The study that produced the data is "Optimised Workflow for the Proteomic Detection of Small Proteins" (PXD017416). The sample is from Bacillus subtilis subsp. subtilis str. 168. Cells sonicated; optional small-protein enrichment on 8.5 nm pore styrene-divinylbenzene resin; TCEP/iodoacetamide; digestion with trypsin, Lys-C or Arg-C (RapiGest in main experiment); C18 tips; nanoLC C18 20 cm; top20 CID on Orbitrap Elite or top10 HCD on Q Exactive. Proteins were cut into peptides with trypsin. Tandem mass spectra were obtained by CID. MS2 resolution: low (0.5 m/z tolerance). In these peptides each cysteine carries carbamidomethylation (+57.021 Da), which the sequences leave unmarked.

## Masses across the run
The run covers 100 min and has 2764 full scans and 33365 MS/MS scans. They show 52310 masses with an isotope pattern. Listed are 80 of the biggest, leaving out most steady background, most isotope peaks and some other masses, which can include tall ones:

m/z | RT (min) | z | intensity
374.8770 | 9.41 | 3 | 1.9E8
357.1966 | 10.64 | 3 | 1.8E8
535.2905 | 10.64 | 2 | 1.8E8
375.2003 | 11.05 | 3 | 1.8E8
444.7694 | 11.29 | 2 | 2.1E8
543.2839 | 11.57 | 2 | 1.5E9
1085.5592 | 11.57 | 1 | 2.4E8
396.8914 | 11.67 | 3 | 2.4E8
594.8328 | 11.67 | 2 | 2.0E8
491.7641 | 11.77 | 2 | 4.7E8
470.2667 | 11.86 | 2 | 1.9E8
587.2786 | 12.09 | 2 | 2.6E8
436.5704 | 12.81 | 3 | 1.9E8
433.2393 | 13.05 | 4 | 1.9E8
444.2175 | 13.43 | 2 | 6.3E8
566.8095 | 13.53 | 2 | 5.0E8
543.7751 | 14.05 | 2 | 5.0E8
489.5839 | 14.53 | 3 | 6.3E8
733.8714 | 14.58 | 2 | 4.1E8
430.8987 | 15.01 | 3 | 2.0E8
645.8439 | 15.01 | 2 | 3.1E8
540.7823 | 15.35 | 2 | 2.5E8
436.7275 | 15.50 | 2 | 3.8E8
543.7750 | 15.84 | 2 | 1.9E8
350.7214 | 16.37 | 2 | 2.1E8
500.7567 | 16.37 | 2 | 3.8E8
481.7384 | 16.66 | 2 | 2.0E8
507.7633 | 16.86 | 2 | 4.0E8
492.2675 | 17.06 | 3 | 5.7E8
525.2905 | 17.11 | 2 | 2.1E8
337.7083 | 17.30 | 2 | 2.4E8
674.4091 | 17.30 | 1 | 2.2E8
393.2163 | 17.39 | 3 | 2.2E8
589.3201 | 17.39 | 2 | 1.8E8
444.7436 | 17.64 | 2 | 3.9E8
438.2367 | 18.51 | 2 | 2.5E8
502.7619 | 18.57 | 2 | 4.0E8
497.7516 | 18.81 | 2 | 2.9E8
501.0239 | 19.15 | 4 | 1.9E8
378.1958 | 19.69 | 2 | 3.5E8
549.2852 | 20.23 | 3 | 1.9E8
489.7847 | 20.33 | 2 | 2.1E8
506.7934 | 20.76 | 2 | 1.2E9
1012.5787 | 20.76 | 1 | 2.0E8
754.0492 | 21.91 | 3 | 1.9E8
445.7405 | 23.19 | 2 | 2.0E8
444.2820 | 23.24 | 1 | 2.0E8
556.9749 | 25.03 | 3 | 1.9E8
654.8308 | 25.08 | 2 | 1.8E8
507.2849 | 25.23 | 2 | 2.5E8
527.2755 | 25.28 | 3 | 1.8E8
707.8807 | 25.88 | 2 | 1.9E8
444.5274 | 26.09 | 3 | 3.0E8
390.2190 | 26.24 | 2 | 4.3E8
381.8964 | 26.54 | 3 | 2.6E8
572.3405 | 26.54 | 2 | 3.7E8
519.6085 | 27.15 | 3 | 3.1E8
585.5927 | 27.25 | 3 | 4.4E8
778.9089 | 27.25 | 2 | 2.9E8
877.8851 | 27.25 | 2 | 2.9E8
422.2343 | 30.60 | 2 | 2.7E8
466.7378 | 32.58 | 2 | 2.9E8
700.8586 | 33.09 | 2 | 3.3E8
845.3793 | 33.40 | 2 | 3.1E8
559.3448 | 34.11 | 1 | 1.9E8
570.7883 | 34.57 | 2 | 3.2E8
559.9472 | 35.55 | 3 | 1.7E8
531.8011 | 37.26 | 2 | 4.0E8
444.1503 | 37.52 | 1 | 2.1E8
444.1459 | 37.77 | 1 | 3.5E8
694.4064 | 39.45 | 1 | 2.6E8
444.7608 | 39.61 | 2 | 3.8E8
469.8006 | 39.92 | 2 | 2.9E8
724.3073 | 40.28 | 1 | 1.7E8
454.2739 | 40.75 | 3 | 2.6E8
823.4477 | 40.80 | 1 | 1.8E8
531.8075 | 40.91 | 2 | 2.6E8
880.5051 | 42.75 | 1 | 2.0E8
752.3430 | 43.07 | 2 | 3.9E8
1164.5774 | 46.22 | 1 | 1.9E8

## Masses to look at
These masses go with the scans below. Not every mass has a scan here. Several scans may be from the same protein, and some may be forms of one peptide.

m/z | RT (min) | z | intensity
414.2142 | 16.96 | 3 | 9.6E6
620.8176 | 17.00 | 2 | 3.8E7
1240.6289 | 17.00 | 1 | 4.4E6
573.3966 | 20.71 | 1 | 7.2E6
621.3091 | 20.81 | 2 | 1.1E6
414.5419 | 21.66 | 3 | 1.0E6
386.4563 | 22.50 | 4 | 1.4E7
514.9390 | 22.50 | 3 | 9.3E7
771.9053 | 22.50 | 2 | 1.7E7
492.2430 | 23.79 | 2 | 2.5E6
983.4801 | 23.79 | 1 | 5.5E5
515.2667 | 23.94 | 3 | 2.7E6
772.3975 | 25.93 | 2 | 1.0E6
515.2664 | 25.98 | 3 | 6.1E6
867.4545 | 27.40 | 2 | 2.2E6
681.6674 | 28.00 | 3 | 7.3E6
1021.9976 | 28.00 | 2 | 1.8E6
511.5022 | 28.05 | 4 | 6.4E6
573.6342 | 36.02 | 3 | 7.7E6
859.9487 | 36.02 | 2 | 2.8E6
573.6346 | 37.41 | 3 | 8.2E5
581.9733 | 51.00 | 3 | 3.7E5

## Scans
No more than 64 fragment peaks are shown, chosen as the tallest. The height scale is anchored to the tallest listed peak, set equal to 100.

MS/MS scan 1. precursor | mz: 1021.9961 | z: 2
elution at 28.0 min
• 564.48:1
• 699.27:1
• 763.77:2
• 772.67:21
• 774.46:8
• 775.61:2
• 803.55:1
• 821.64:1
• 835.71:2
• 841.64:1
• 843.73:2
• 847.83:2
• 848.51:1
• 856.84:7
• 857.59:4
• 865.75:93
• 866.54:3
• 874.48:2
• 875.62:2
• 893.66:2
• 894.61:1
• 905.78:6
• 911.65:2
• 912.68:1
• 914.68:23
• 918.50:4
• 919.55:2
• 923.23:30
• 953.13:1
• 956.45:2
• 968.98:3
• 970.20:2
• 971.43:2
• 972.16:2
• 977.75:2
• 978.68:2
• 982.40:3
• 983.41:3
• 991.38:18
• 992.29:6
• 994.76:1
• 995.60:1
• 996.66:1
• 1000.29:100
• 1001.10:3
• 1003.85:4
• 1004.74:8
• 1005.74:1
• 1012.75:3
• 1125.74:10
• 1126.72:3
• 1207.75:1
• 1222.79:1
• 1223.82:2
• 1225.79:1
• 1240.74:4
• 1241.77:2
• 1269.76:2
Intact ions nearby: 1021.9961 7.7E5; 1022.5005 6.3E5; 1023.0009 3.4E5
Match: TPDGEFRDITHPINSSTR
Estimated probability: 0.99
Not ruled out: n/a
Matched peaks: 865.75 [y15^2+] | 923.23 [y16^2+] | 772.67 [y13^2+] | 1125.74 [y10] | 774.46 [y7] | 1240.74 [y11] | 918.50 [b8] | 1012.75 [y9] | 1126.72 [y10 isotope] | 911.65 [y8] | 1269.76 [b11] | 775.61 [y7 isotope] | 919.55 [b8 isotope] | 1241.77 [y11 isotope] | 912.68 [y8 isotope]

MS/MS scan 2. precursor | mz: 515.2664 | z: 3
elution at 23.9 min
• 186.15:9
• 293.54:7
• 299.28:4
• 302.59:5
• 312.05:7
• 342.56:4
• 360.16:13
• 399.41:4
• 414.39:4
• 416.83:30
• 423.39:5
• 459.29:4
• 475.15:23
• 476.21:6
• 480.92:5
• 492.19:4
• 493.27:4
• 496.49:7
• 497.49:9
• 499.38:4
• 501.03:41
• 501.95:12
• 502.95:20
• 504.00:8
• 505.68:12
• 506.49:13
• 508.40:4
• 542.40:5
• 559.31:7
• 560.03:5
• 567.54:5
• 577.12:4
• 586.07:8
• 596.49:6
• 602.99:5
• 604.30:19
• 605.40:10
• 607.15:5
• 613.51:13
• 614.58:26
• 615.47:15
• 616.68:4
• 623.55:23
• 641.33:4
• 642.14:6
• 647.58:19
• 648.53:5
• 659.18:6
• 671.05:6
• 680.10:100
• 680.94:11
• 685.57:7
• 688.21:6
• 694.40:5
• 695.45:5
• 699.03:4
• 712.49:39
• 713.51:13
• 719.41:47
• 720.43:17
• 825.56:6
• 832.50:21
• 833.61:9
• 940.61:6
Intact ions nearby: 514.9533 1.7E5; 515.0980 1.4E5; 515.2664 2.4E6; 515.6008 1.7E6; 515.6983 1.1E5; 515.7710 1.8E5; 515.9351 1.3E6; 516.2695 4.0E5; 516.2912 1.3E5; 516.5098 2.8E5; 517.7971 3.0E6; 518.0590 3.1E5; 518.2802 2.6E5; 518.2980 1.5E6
Match: GKIQDAVLN(+0.98)EYHR
Estimated probability: 0.99
Not ruled out: n/a
Matched peaks: 680.10 [y11^2+] | 719.41 [y5] | 712.49 [b7] | 416.83 [y6^2+] | 614.58 [y10-H2O^2+] | 475.15 [y3] | 623.55 [y10^2+] | 832.50 [y6] | 604.30 [y4] | 720.43 [y5 isotope] | 613.51 [b6] | 713.51 [b7 isotope] | 360.16 [y5^2+] | 605.40 [y4 isotope] | 833.61 [y6 isotope] | 186.15 [b2] | 685.57 [b12^2+] | 559.31 [y9^2+] | 940.61 [b9] | 476.21 [y3 isotope] | 825.56 [b8] | 542.40 [b5] | 299.28 [b3]

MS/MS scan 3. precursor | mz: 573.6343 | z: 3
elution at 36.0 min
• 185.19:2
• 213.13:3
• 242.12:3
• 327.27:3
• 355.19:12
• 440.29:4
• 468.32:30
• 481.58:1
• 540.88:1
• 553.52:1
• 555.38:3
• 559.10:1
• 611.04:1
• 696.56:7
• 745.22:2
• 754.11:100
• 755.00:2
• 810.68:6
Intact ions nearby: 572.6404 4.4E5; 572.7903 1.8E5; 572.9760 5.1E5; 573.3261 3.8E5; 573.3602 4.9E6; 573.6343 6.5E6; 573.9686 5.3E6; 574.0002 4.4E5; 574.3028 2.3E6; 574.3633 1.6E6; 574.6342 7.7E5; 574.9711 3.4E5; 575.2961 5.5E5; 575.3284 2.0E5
Match: VIDGNN(+0.98)GLFVAMPSKR
Estimated probability: 0.80
Not ruled out: n/a
Matched peaks: 754.11 [y14^2+] | 468.32 [y8^2+] | 696.56 [y13^2+] | 810.68 [y15^2+] | 213.13 [b2] | 185.19 [a2]

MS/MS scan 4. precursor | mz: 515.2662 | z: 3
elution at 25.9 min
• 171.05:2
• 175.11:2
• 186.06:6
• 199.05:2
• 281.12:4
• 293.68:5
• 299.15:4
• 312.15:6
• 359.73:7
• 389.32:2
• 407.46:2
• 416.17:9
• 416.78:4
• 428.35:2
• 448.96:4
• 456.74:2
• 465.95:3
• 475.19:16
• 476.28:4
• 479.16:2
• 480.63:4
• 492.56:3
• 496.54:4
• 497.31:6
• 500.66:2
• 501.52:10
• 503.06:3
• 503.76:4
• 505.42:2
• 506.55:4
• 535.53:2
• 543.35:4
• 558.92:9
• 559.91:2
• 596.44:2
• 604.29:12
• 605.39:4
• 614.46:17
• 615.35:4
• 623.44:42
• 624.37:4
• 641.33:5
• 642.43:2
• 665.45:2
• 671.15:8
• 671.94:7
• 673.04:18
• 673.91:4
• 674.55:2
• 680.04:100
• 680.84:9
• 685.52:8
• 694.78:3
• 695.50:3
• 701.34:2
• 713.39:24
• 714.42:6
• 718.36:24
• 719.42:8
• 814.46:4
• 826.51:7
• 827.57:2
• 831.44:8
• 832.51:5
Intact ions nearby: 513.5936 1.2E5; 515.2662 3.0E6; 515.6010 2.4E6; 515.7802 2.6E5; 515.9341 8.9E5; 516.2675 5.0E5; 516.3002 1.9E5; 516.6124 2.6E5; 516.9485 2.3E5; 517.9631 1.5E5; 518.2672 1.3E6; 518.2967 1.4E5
Same precursor as scan 2, but 2 min later. A modification may sit on another residue here, which would move the fragments between the two sites. Shared peaks include that scan's b2, y3, y4, y9^2+, y10^2+ and y11^2+.
Match: GKIQ(+0.98)DAVLNEYHR
Estimated probability: 0.99
Not ruled out: n/a
Matched peaks: 680.04 [y11^2+] | 623.44 [y10^2+] | 713.39 [b7] | 718.36 [y5] | 614.46 [b6 or y10-H2O^2+] | 475.19 [y3] | 604.29 [y4] | 501.52 [y8^2+] | 416.17 [y6^2+ or y10^3+] | 558.92 [y9^2+] | 719.42 [y5 isotope] | 831.44 [y6] | 826.51 [b8] | 312.15 [y2] | 186.06 [b2] | 714.42 [b7 isotope] | 832.51 [y6 isotope] | 476.28 [y3 isotope] | 605.39 [y4 isotope] | 543.35 [b5] | 465.95 [y7^2+] | 175.11 [y1] | 827.57 [b8 isotope]

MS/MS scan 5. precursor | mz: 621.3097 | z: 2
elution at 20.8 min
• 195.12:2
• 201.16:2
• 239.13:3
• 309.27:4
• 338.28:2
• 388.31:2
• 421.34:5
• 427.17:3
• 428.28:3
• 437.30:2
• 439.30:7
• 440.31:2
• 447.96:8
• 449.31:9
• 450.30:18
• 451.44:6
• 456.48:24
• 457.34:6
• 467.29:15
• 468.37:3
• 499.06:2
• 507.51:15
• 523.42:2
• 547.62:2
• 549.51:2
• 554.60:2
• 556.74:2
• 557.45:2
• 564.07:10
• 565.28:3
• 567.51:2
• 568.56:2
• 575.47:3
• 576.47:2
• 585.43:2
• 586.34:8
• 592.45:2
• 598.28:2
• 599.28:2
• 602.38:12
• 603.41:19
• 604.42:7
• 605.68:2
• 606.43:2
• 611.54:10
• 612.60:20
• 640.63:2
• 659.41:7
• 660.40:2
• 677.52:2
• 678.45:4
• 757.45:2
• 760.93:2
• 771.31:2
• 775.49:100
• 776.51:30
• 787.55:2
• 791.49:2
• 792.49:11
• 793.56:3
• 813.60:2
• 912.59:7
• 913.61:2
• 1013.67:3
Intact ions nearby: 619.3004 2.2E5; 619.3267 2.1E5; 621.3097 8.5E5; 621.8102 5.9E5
Match: DITHPIN(+0.98)SSTR
Estimated probability: 0.95
Not ruled out: n/a
Matched peaks: 775.49 [y7] | 776.51 [y7 isotope] | 612.60 [precursor-H2O^2+] | 450.30 [y4] | 467.29 [b4] | 507.51 [y9^2+] | 792.49 [b7] | 564.07 [y10^2+] | 449.31 [b4-H2O] | 447.96 [y8-H2O^2+] | 439.30 [a4] | 659.41 [b6-H2O] | 912.59 [y8] | 451.44 [y4 isotope] | 678.45 [y6] | 793.56 [b7 isotope] | 1013.67 [y9] | 468.37 [b4 isotope] | 677.52 [b6] | 201.16 [a2] | 913.61 [y8 isotope]

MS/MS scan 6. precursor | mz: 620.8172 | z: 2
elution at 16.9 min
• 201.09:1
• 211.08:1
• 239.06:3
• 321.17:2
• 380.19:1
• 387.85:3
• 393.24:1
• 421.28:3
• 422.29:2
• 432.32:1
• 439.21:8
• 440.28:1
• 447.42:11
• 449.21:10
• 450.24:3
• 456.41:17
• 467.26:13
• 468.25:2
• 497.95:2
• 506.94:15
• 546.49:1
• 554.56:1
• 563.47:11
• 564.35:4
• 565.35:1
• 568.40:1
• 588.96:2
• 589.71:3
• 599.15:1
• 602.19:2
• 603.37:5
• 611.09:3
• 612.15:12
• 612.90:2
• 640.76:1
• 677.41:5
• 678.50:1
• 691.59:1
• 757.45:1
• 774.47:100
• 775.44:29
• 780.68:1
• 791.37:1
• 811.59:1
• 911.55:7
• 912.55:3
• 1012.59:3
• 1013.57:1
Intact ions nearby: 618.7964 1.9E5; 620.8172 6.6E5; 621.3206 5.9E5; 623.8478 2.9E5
Compared with scan 1, this peptide measures about 802.36 Da lighter. Shared peaks include scan 1's y7, y8 and y9. Shifted by that mass: scan 1's b11 to 467.26 (b4 here).
Match: DITHPINSSTR
Estimated probability: 0.99
Not ruled out: n/a
Matched peaks: 774.47 [y7] | 775.44 [y7 isotope] | 456.41 [y8^2+] | 506.94 [y9^2+] | 467.26 [b4] | 612.15 [precursor-H2O^2+] | 563.47 [y10^2+] | 447.42 [y8-H2O^2+] | 449.21 [b4-H2O] | 439.21 [a4] | 911.55 [y8] | 1012.59 [y9] | 912.55 [y8 isotope] | 468.25 [b4 isotope] | 1013.57 [y9 isotope]

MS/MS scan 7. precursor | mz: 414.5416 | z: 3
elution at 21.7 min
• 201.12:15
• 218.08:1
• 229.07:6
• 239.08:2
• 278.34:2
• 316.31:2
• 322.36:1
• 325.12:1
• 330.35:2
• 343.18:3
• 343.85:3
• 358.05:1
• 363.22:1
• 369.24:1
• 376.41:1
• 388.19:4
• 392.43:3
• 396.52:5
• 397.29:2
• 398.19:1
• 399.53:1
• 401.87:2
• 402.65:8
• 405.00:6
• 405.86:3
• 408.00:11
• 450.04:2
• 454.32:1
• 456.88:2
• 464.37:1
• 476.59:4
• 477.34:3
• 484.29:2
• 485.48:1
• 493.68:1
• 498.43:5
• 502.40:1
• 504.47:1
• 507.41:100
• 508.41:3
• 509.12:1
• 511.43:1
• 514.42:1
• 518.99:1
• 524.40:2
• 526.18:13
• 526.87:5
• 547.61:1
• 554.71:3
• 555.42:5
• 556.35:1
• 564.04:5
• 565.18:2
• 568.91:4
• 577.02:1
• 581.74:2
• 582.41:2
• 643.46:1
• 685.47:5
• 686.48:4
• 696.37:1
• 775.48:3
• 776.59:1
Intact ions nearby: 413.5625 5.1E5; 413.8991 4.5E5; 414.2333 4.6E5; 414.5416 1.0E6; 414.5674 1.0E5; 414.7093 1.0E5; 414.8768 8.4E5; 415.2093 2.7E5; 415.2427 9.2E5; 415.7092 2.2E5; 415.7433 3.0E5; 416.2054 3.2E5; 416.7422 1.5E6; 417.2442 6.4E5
Match: DITHPIN(+0.98)SSTR
Estimated probability: 0.90
Not ruled out: n/a
Matched peaks: 507.41 [y9^2+] | 201.12 [a2] | 526.18 [b10-NH3^2+] | 229.07 [b2] | 775.48 [y7] | 456.88 [y8^2+] | 776.59 [y7 isotope]

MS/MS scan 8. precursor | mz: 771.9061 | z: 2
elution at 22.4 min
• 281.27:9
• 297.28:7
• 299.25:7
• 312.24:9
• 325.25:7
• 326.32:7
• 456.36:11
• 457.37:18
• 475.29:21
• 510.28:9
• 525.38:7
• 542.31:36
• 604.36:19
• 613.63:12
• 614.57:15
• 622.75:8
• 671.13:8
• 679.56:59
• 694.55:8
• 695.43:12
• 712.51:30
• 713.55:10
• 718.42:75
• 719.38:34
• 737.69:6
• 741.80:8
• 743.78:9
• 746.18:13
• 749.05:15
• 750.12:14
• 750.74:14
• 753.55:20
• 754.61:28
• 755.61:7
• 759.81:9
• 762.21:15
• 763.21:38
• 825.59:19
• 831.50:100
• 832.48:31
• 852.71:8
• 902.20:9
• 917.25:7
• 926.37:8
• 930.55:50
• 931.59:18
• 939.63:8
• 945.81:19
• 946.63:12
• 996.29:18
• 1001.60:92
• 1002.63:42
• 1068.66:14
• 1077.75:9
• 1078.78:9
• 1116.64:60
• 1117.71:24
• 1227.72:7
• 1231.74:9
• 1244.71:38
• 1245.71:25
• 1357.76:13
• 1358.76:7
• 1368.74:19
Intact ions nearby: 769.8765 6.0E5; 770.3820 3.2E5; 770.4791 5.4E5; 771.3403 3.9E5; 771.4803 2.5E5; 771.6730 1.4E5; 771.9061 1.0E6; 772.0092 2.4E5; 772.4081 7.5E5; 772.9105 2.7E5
Relative to scan 4, the neutral mass is about 0.98 Da lighter. The peaks in common include that scan's y2, y3, y4, y5, y6 and y11^2+.
Match: GKIQDAVLNEYHR
Estimated probability: 0.99
Not ruled out: n/a
Matched peaks: 831.50 [y6] | 1001.60 [y8] | 718.42 [y5] | 1116.64 [y9] | 679.56 [y11^2+] | 930.55 [y7] | 1002.63 [y8 isotope] | 1244.71 [y10] | 763.21 [precursor-H2O^2+] | 542.31 [b5] | 719.38 [y5 isotope] | 832.48 [y6 isotope] | 712.51 [b7] | 1245.71 [y10 isotope] | 1117.71 [y9 isotope] | 475.29 [y3] | 604.36 [y4] | 825.59 [b8] | 1368.74 [b12] | 931.59 [y7 isotope] | 1068.66 [b10] | 1357.76 [y11] | 695.43 [b7-NH3] | 713.55 [b7 isotope] | 281.27 [b3-H2O] | 1231.74 [b11] | 312.24 [y2] | 939.63 [b9] | 694.55 [b7-H2O] | 525.38 [b5-NH3] | 1227.72 [y10-NH3] | 1358.76 [y11 isotope] | 299.25 [b3]

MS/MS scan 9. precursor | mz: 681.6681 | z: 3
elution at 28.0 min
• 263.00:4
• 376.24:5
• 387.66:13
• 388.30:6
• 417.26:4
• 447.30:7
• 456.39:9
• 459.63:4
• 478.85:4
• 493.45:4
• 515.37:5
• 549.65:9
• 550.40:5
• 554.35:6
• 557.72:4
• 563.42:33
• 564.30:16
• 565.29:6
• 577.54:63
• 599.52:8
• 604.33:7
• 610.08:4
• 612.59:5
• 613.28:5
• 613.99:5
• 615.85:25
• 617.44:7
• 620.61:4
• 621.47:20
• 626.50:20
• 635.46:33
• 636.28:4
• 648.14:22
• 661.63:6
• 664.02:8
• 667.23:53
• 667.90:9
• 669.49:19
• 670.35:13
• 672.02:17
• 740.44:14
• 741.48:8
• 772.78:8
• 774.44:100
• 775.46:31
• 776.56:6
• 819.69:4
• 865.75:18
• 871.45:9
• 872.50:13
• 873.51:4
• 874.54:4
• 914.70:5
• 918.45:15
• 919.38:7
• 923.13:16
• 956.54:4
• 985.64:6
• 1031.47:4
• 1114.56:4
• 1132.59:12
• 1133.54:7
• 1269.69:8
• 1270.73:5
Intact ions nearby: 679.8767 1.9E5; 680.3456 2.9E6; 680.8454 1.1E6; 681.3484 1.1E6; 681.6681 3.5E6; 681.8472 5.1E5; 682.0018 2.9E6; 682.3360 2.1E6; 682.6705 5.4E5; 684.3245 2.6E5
The same neutral mass as scan 1, at another charge and at about the same time. The peaks in common include scan 1's b8, b11, y7, y15^2+ and y16^2+.
Match: TPDGEFRDITHPINSSTR
Estimated probability: 0.99
Not ruled out: n/a
Matched peaks: 774.44 [y7] | 577.54 [y15^3+] | 563.42 [y10^2+] | 635.46 [b11^2+] | 775.46 [y7 isotope] | 615.85 [y16^3+] | 648.14 [y17^3+] | 626.50 [b11-H2O^2+] | 865.75 [y15^2+] | 923.13 [y16^2+] | 918.45 [b8] | 740.44 [b13^2+] | 387.66 [y7^2+] | 1132.59 [b10] | 456.39 [y8^2+ or b12^3+] | 1269.69 [b11] | 919.38 [b8 isotope] | 1133.54 [b10 isotope] | 1270.73 [b11 isotope] | 1031.47 [b9] | 1114.56 [b10-H2O]

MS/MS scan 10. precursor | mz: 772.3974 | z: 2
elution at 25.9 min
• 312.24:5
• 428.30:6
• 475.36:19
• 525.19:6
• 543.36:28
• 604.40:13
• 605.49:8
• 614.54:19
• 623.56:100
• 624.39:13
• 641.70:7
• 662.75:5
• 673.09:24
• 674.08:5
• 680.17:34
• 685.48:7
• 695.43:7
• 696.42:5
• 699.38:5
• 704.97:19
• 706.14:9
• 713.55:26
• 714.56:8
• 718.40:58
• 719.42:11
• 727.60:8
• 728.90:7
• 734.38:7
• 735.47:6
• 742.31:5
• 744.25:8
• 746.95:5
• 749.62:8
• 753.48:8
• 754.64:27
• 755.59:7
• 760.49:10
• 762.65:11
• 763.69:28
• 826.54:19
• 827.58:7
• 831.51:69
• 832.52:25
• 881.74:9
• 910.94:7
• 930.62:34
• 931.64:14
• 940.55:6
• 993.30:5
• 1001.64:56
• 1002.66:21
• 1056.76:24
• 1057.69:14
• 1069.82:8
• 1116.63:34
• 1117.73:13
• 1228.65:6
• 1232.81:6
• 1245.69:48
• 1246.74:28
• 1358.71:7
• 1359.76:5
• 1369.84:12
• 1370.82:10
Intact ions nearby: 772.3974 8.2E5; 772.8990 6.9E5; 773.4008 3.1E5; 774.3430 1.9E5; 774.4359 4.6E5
Same neutral mass as scan 2, at another charge, but 2 min later. A modification may sit on another residue here, which would move the fragments between the two sites. Shared peaks include scan 2's b9, y3, y4, y10^2+ and y11^2+.
Match: GKIQ(+0.98)DAVLNEYHR
Estimated probability: 0.99
Not ruled out: n/a
Matched peaks: 623.56 [y10^2+] | 831.51 [y6] | 718.40 [y5] | 1001.64 [y8] | 1245.69 [y10] | 930.62 [y7] | 1116.63 [y9] | 680.17 [y11^2+] | 543.36 [b5] | 763.69 [precursor-H2O^2+] | 1246.74 [y10 isotope] | 713.55 [b7] | 832.52 [y6 isotope] | 1002.66 [y8 isotope] | 614.54 [b6 or y10-H2O^2+] | 475.36 [y3] | 826.54 [b8] | 931.64 [y7 isotope] | 1117.73 [y9 isotope] | 604.40 [y4] | 1369.84 [b12] | 719.42 [y5 isotope] | 1370.82 [b12 isotope] | 744.25 [y12^2+] | 1069.82 [b10] | 714.56 [b7 isotope] | 827.58 [b8 isotope] | 695.43 [b7-H2O] | 1358.71 [y11] | 1232.81 [b11] | 428.30 [b4] | 940.55 [b9] | 1228.65 [y10-NH3] | 1359.76 [y11 isotope] | 312.24 [y2]

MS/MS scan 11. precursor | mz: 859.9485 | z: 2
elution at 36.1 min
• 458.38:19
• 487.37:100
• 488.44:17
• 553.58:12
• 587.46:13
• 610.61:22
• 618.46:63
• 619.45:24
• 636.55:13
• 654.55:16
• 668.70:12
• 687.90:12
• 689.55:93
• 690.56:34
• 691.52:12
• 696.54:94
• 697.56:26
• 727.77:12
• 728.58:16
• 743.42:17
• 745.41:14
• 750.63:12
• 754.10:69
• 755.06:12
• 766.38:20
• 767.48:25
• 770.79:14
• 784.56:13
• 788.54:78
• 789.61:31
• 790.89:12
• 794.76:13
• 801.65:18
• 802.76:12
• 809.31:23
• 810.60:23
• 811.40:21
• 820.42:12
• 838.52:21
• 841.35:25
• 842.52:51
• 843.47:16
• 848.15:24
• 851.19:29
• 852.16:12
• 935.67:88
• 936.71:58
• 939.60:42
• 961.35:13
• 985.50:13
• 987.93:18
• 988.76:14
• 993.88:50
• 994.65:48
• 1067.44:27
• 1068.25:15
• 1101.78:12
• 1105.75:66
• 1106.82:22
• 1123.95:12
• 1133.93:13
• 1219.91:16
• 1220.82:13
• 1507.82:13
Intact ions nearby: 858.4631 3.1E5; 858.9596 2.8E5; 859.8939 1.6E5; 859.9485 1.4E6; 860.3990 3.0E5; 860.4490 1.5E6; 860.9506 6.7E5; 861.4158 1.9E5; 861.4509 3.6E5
Match: VIDGNN(+0.98)GLFVAMPSKR
Estimated probability: 0.85
Not ruled out: VIDGN(+0.98)NGLFVAMPSKR (0.10)
The doubt is over which residue is modified.
Matched peaks under the best match: 487.37 [y4] | 696.54 [y13^2+] | 689.55 [y6] | 935.67 [y8] | 788.54 [y7] | 754.10 [y14^2+] | 1105.75 [y10] | 618.46 [y5] | 936.71 [y8 isotope] | 690.56 [y6 isotope] | 789.61 [y7 isotope] | 851.19 [precursor-H2O^2+] | 767.48 [b8-NH3] | 619.45 [y5 isotope] | 810.60 [y15^2+] | 1106.82 [y10 isotope] | 488.44 [y4 isotope] | 784.56 [b8] | 1101.78 [b11] | 553.58 [y10^2+]

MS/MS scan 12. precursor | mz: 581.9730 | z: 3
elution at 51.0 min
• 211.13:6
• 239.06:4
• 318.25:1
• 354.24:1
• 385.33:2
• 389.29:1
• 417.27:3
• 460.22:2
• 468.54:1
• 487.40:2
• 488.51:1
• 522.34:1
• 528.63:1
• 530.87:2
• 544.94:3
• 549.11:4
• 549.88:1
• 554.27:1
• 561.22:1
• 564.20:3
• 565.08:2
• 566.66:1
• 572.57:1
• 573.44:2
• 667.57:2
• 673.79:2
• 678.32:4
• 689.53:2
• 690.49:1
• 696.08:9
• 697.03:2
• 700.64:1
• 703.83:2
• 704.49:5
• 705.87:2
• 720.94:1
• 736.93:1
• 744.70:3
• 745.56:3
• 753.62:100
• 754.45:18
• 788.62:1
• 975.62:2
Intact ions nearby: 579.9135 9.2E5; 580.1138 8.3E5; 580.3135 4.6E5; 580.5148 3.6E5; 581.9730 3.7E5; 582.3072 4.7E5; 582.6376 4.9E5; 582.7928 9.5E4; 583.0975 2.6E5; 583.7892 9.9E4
Against scan 11, the neutral mass is about 25.01 Da heavier. The peaks in common include that scan's y4, y6, y13^2+ and y14^2+.
Match: (+26.02)-VIDGNNGLFVAMPSKR
Estimated probability: 0.80
Not ruled out: n/a
Matched peaks: 753.62 [y14^2+] | 696.08 [y13^2+] | 211.13 [a2] | 239.06 [b2] | 689.53 [y6] | 487.40 [y4] | 690.49 [y6 isotope]

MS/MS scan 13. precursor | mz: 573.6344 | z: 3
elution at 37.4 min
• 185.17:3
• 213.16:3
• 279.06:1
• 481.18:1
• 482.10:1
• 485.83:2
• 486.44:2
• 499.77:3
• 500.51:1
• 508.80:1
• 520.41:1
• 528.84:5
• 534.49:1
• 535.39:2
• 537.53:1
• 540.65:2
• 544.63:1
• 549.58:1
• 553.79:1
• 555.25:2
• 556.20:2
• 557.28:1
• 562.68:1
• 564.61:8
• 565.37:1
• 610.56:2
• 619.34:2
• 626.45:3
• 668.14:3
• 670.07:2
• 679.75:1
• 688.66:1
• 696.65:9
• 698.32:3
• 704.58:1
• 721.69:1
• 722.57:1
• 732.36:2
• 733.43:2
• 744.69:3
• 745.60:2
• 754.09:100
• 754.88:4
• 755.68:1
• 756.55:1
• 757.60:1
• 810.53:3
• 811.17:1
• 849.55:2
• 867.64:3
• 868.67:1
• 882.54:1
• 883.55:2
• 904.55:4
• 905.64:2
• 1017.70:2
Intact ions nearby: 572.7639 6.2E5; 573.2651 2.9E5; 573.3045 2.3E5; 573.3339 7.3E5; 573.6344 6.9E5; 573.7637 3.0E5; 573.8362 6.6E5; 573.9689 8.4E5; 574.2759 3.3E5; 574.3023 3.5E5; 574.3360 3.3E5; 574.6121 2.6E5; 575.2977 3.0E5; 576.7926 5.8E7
Same neutral mass as scan 11, at another charge. The peaks in common include scan 11's y13^2+, y14^2+ and y15^2+.
Match: VIDGNN(+0.98)GLFVAMPSKR
Estimated probability: 0.70
Not ruled out: VIDGN(+0.98)NGLFVAMPSKR (0.20)
The doubt is over which residue is modified.
Matched peaks under the best match: 754.09 [y14^2+] | 696.65 [y13^2+] | 213.16 [b2] | 185.17 [a2] | 810.53 [y15^2+] | 668.14 [y12^2+]

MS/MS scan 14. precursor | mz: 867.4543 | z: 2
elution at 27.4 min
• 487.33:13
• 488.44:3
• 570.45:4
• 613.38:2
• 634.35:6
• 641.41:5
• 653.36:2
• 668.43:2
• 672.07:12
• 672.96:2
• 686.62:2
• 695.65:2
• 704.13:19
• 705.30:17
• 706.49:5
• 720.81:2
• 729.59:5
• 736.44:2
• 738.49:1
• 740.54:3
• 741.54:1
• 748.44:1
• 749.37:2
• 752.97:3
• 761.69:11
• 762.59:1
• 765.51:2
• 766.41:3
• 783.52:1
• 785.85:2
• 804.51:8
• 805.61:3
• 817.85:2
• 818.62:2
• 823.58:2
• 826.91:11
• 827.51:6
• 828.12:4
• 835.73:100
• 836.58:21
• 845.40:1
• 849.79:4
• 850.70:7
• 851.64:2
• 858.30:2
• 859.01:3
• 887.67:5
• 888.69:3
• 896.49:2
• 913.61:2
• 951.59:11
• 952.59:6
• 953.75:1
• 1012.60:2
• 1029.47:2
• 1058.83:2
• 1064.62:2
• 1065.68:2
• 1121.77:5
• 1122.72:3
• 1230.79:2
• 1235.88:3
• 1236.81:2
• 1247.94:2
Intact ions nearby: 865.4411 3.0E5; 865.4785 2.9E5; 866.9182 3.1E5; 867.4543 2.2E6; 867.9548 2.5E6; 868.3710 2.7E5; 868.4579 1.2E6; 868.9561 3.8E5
Relative to scan 11, the neutral mass is about 15.01 Da heavier. The peaks in common include scan 11's y4. Moved by the same mass, divided by the ion's charge: scan 11's y13^2+ to 704.13, y14^2+ to 761.69.
Match: VIDGNNGLFVAM(+15.99)PSKR
Estimated probability: 0.99
Not ruled out: n/a
Matched peaks: 704.13 [y13^2+] | 487.33 [y4] | 951.59 [y8] | 761.69 [y14^2+] | 804.51 [y7] | 634.35 [y5] | 952.59 [y8 isotope] | 1121.77 [y10] | 805.61 [y7 isotope] | 766.41 [b8-NH3] | 488.44 [y4 isotope] | 1122.72 [y10 isotope] | 653.36 [b7-NH3] | 1064.62 [y9] | 1029.47 [b10] | 765.51 [b8-H2O]

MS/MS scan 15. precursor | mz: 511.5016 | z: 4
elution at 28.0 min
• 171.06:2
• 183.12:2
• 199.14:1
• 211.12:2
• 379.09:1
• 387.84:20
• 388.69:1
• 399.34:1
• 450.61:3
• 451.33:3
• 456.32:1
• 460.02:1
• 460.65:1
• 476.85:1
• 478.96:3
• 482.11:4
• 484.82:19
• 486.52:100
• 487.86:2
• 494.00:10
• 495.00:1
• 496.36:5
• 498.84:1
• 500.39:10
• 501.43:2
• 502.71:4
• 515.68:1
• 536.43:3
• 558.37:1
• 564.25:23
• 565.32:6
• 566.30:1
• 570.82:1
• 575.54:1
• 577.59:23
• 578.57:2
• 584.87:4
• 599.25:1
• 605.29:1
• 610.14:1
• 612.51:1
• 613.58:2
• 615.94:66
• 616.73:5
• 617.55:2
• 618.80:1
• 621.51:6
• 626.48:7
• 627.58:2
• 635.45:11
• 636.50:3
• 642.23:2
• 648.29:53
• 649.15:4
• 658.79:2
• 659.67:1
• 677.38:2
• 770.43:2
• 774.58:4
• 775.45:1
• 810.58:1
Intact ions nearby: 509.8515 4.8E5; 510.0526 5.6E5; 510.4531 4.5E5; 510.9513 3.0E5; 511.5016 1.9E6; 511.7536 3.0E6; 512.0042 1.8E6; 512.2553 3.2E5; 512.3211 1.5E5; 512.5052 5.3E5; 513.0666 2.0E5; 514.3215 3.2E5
Same neutral mass as scan 9, at another charge and at about the same time. Recurring here: that scan's b11^2+, y7, y7^2+, y15^3+, y16^3+ and y17^3+.
Match: TPDGEFRDITHPINSSTR
Estimated probability: 0.99
Not ruled out: n/a
Matched peaks: 615.94 [y16^3+] | 648.29 [y17^3+] | 564.25 [y5] | 577.59 [y15^3+] | 387.84 [y7^2+] | 635.45 [b11^2+] | 500.39 [b5] | 626.48 [b11-H2O^2+] | 565.32 [y5 isotope] | 774.58 [y7] | 501.43 [b5 isotope] | 775.45 [y7 isotope]

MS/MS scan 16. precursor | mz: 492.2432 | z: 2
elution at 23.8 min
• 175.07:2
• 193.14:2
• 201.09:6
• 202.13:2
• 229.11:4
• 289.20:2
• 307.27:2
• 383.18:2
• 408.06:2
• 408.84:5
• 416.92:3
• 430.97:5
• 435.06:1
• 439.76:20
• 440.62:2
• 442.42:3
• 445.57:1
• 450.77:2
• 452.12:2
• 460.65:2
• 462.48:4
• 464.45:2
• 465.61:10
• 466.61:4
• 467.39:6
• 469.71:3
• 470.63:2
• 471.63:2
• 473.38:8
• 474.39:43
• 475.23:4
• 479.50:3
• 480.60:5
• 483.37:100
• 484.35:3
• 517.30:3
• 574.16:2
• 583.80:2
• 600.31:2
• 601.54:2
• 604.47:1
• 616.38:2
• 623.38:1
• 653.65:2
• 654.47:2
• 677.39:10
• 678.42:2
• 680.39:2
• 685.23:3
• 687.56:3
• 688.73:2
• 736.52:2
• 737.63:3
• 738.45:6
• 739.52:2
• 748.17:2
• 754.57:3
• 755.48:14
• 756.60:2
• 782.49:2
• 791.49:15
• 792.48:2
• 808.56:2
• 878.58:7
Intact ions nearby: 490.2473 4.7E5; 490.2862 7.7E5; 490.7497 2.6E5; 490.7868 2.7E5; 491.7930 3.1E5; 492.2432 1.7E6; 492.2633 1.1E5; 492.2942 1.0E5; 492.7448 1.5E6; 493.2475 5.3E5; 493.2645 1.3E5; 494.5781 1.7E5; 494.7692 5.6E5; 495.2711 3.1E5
Against scan 6, this peptide measures about 257.15 Da lighter. Recurring here: that scan's b4. Shifted by that mass: that scan's y7 to 517.30 (y5 here), y9 to 755.48 (y7 here).
Match: DITHPINSS
Estimated probability: 0.99
Not ruled out: n/a
Matched peaks: 483.37 [precursor-H2O^2+] | 439.76 [b8^2+] | 791.49 [b7] | 755.48 [y7] | 677.39 [b6] | 878.58 [b8] | 738.45 [y7-NH3] | 467.39 [b4] | 229.11 [b2] | 517.30 [y5] | 175.07 [y2-H2O] | 289.20 [y3-H2O] | 792.48 [b7 isotope] | 193.14 [y2] | 739.52 [y7-NH3 isotope] | 678.42 [b6 isotope] | 756.60 [y7 isotope]

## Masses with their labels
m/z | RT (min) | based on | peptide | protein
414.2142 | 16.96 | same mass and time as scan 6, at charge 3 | DITHPINSSTR | spoVG
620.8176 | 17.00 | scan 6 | DITHPINSSTR | spoVG
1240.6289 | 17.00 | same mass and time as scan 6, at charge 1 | DITHPINSSTR | spoVG
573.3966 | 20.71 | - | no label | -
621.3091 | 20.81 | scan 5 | DITHPIN(+0.98)SSTR | spoVG
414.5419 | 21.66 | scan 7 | DITHPIN(+0.98)SSTR | spoVG
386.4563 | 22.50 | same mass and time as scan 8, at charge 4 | GKIQDAVLNEYHR | spoVG
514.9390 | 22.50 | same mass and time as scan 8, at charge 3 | GKIQDAVLNEYHR | spoVG
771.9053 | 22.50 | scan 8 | GKIQDAVLNEYHR | spoVG
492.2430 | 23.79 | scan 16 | DITHPINSS | spoVG
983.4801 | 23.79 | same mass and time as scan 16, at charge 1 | DITHPINSS | spoVG
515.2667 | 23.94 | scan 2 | GKIQDAVLN(+0.98)EYHR | spoVG
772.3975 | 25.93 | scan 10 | GKIQ(+0.98)DAVLNEYHR | spoVG
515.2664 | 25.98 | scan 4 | GKIQ(+0.98)DAVLNEYHR | spoVG
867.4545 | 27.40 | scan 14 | VIDGNNGLFVAM(+15.99)PSKR | spoVG
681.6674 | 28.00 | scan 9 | TPDGEFRDITHPINSSTR | spoVG
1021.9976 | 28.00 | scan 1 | TPDGEFRDITHPINSSTR | spoVG
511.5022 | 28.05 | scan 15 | TPDGEFRDITHPINSSTR | spoVG
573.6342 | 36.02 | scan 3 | VIDGNN(+0.98)GLFVAMPSKR (uncertain) | spoVG, if the peptide is right
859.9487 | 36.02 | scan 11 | VIDGNN(+0.98)GLFVAMPSKR (site uncertain) | spoVG
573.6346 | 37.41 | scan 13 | VIDGNN(+0.98)GLFVAMPSKR (site uncertain) | spoVG
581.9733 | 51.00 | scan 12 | (+26.02)-VIDGNNGLFVAMPSKR (uncertain) | spoVG, if the peptide is right

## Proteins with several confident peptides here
- Scans 1, 2, 4, 5, 6, 7, 8, 9, 10, 11, 13, 14, 15 and 16: 5 peptides of Putative septation protein SpoVG (spoVG, P28015). These scans cover residues 36-82 of its 97 residues. Scans 3 and 12 may belong here too.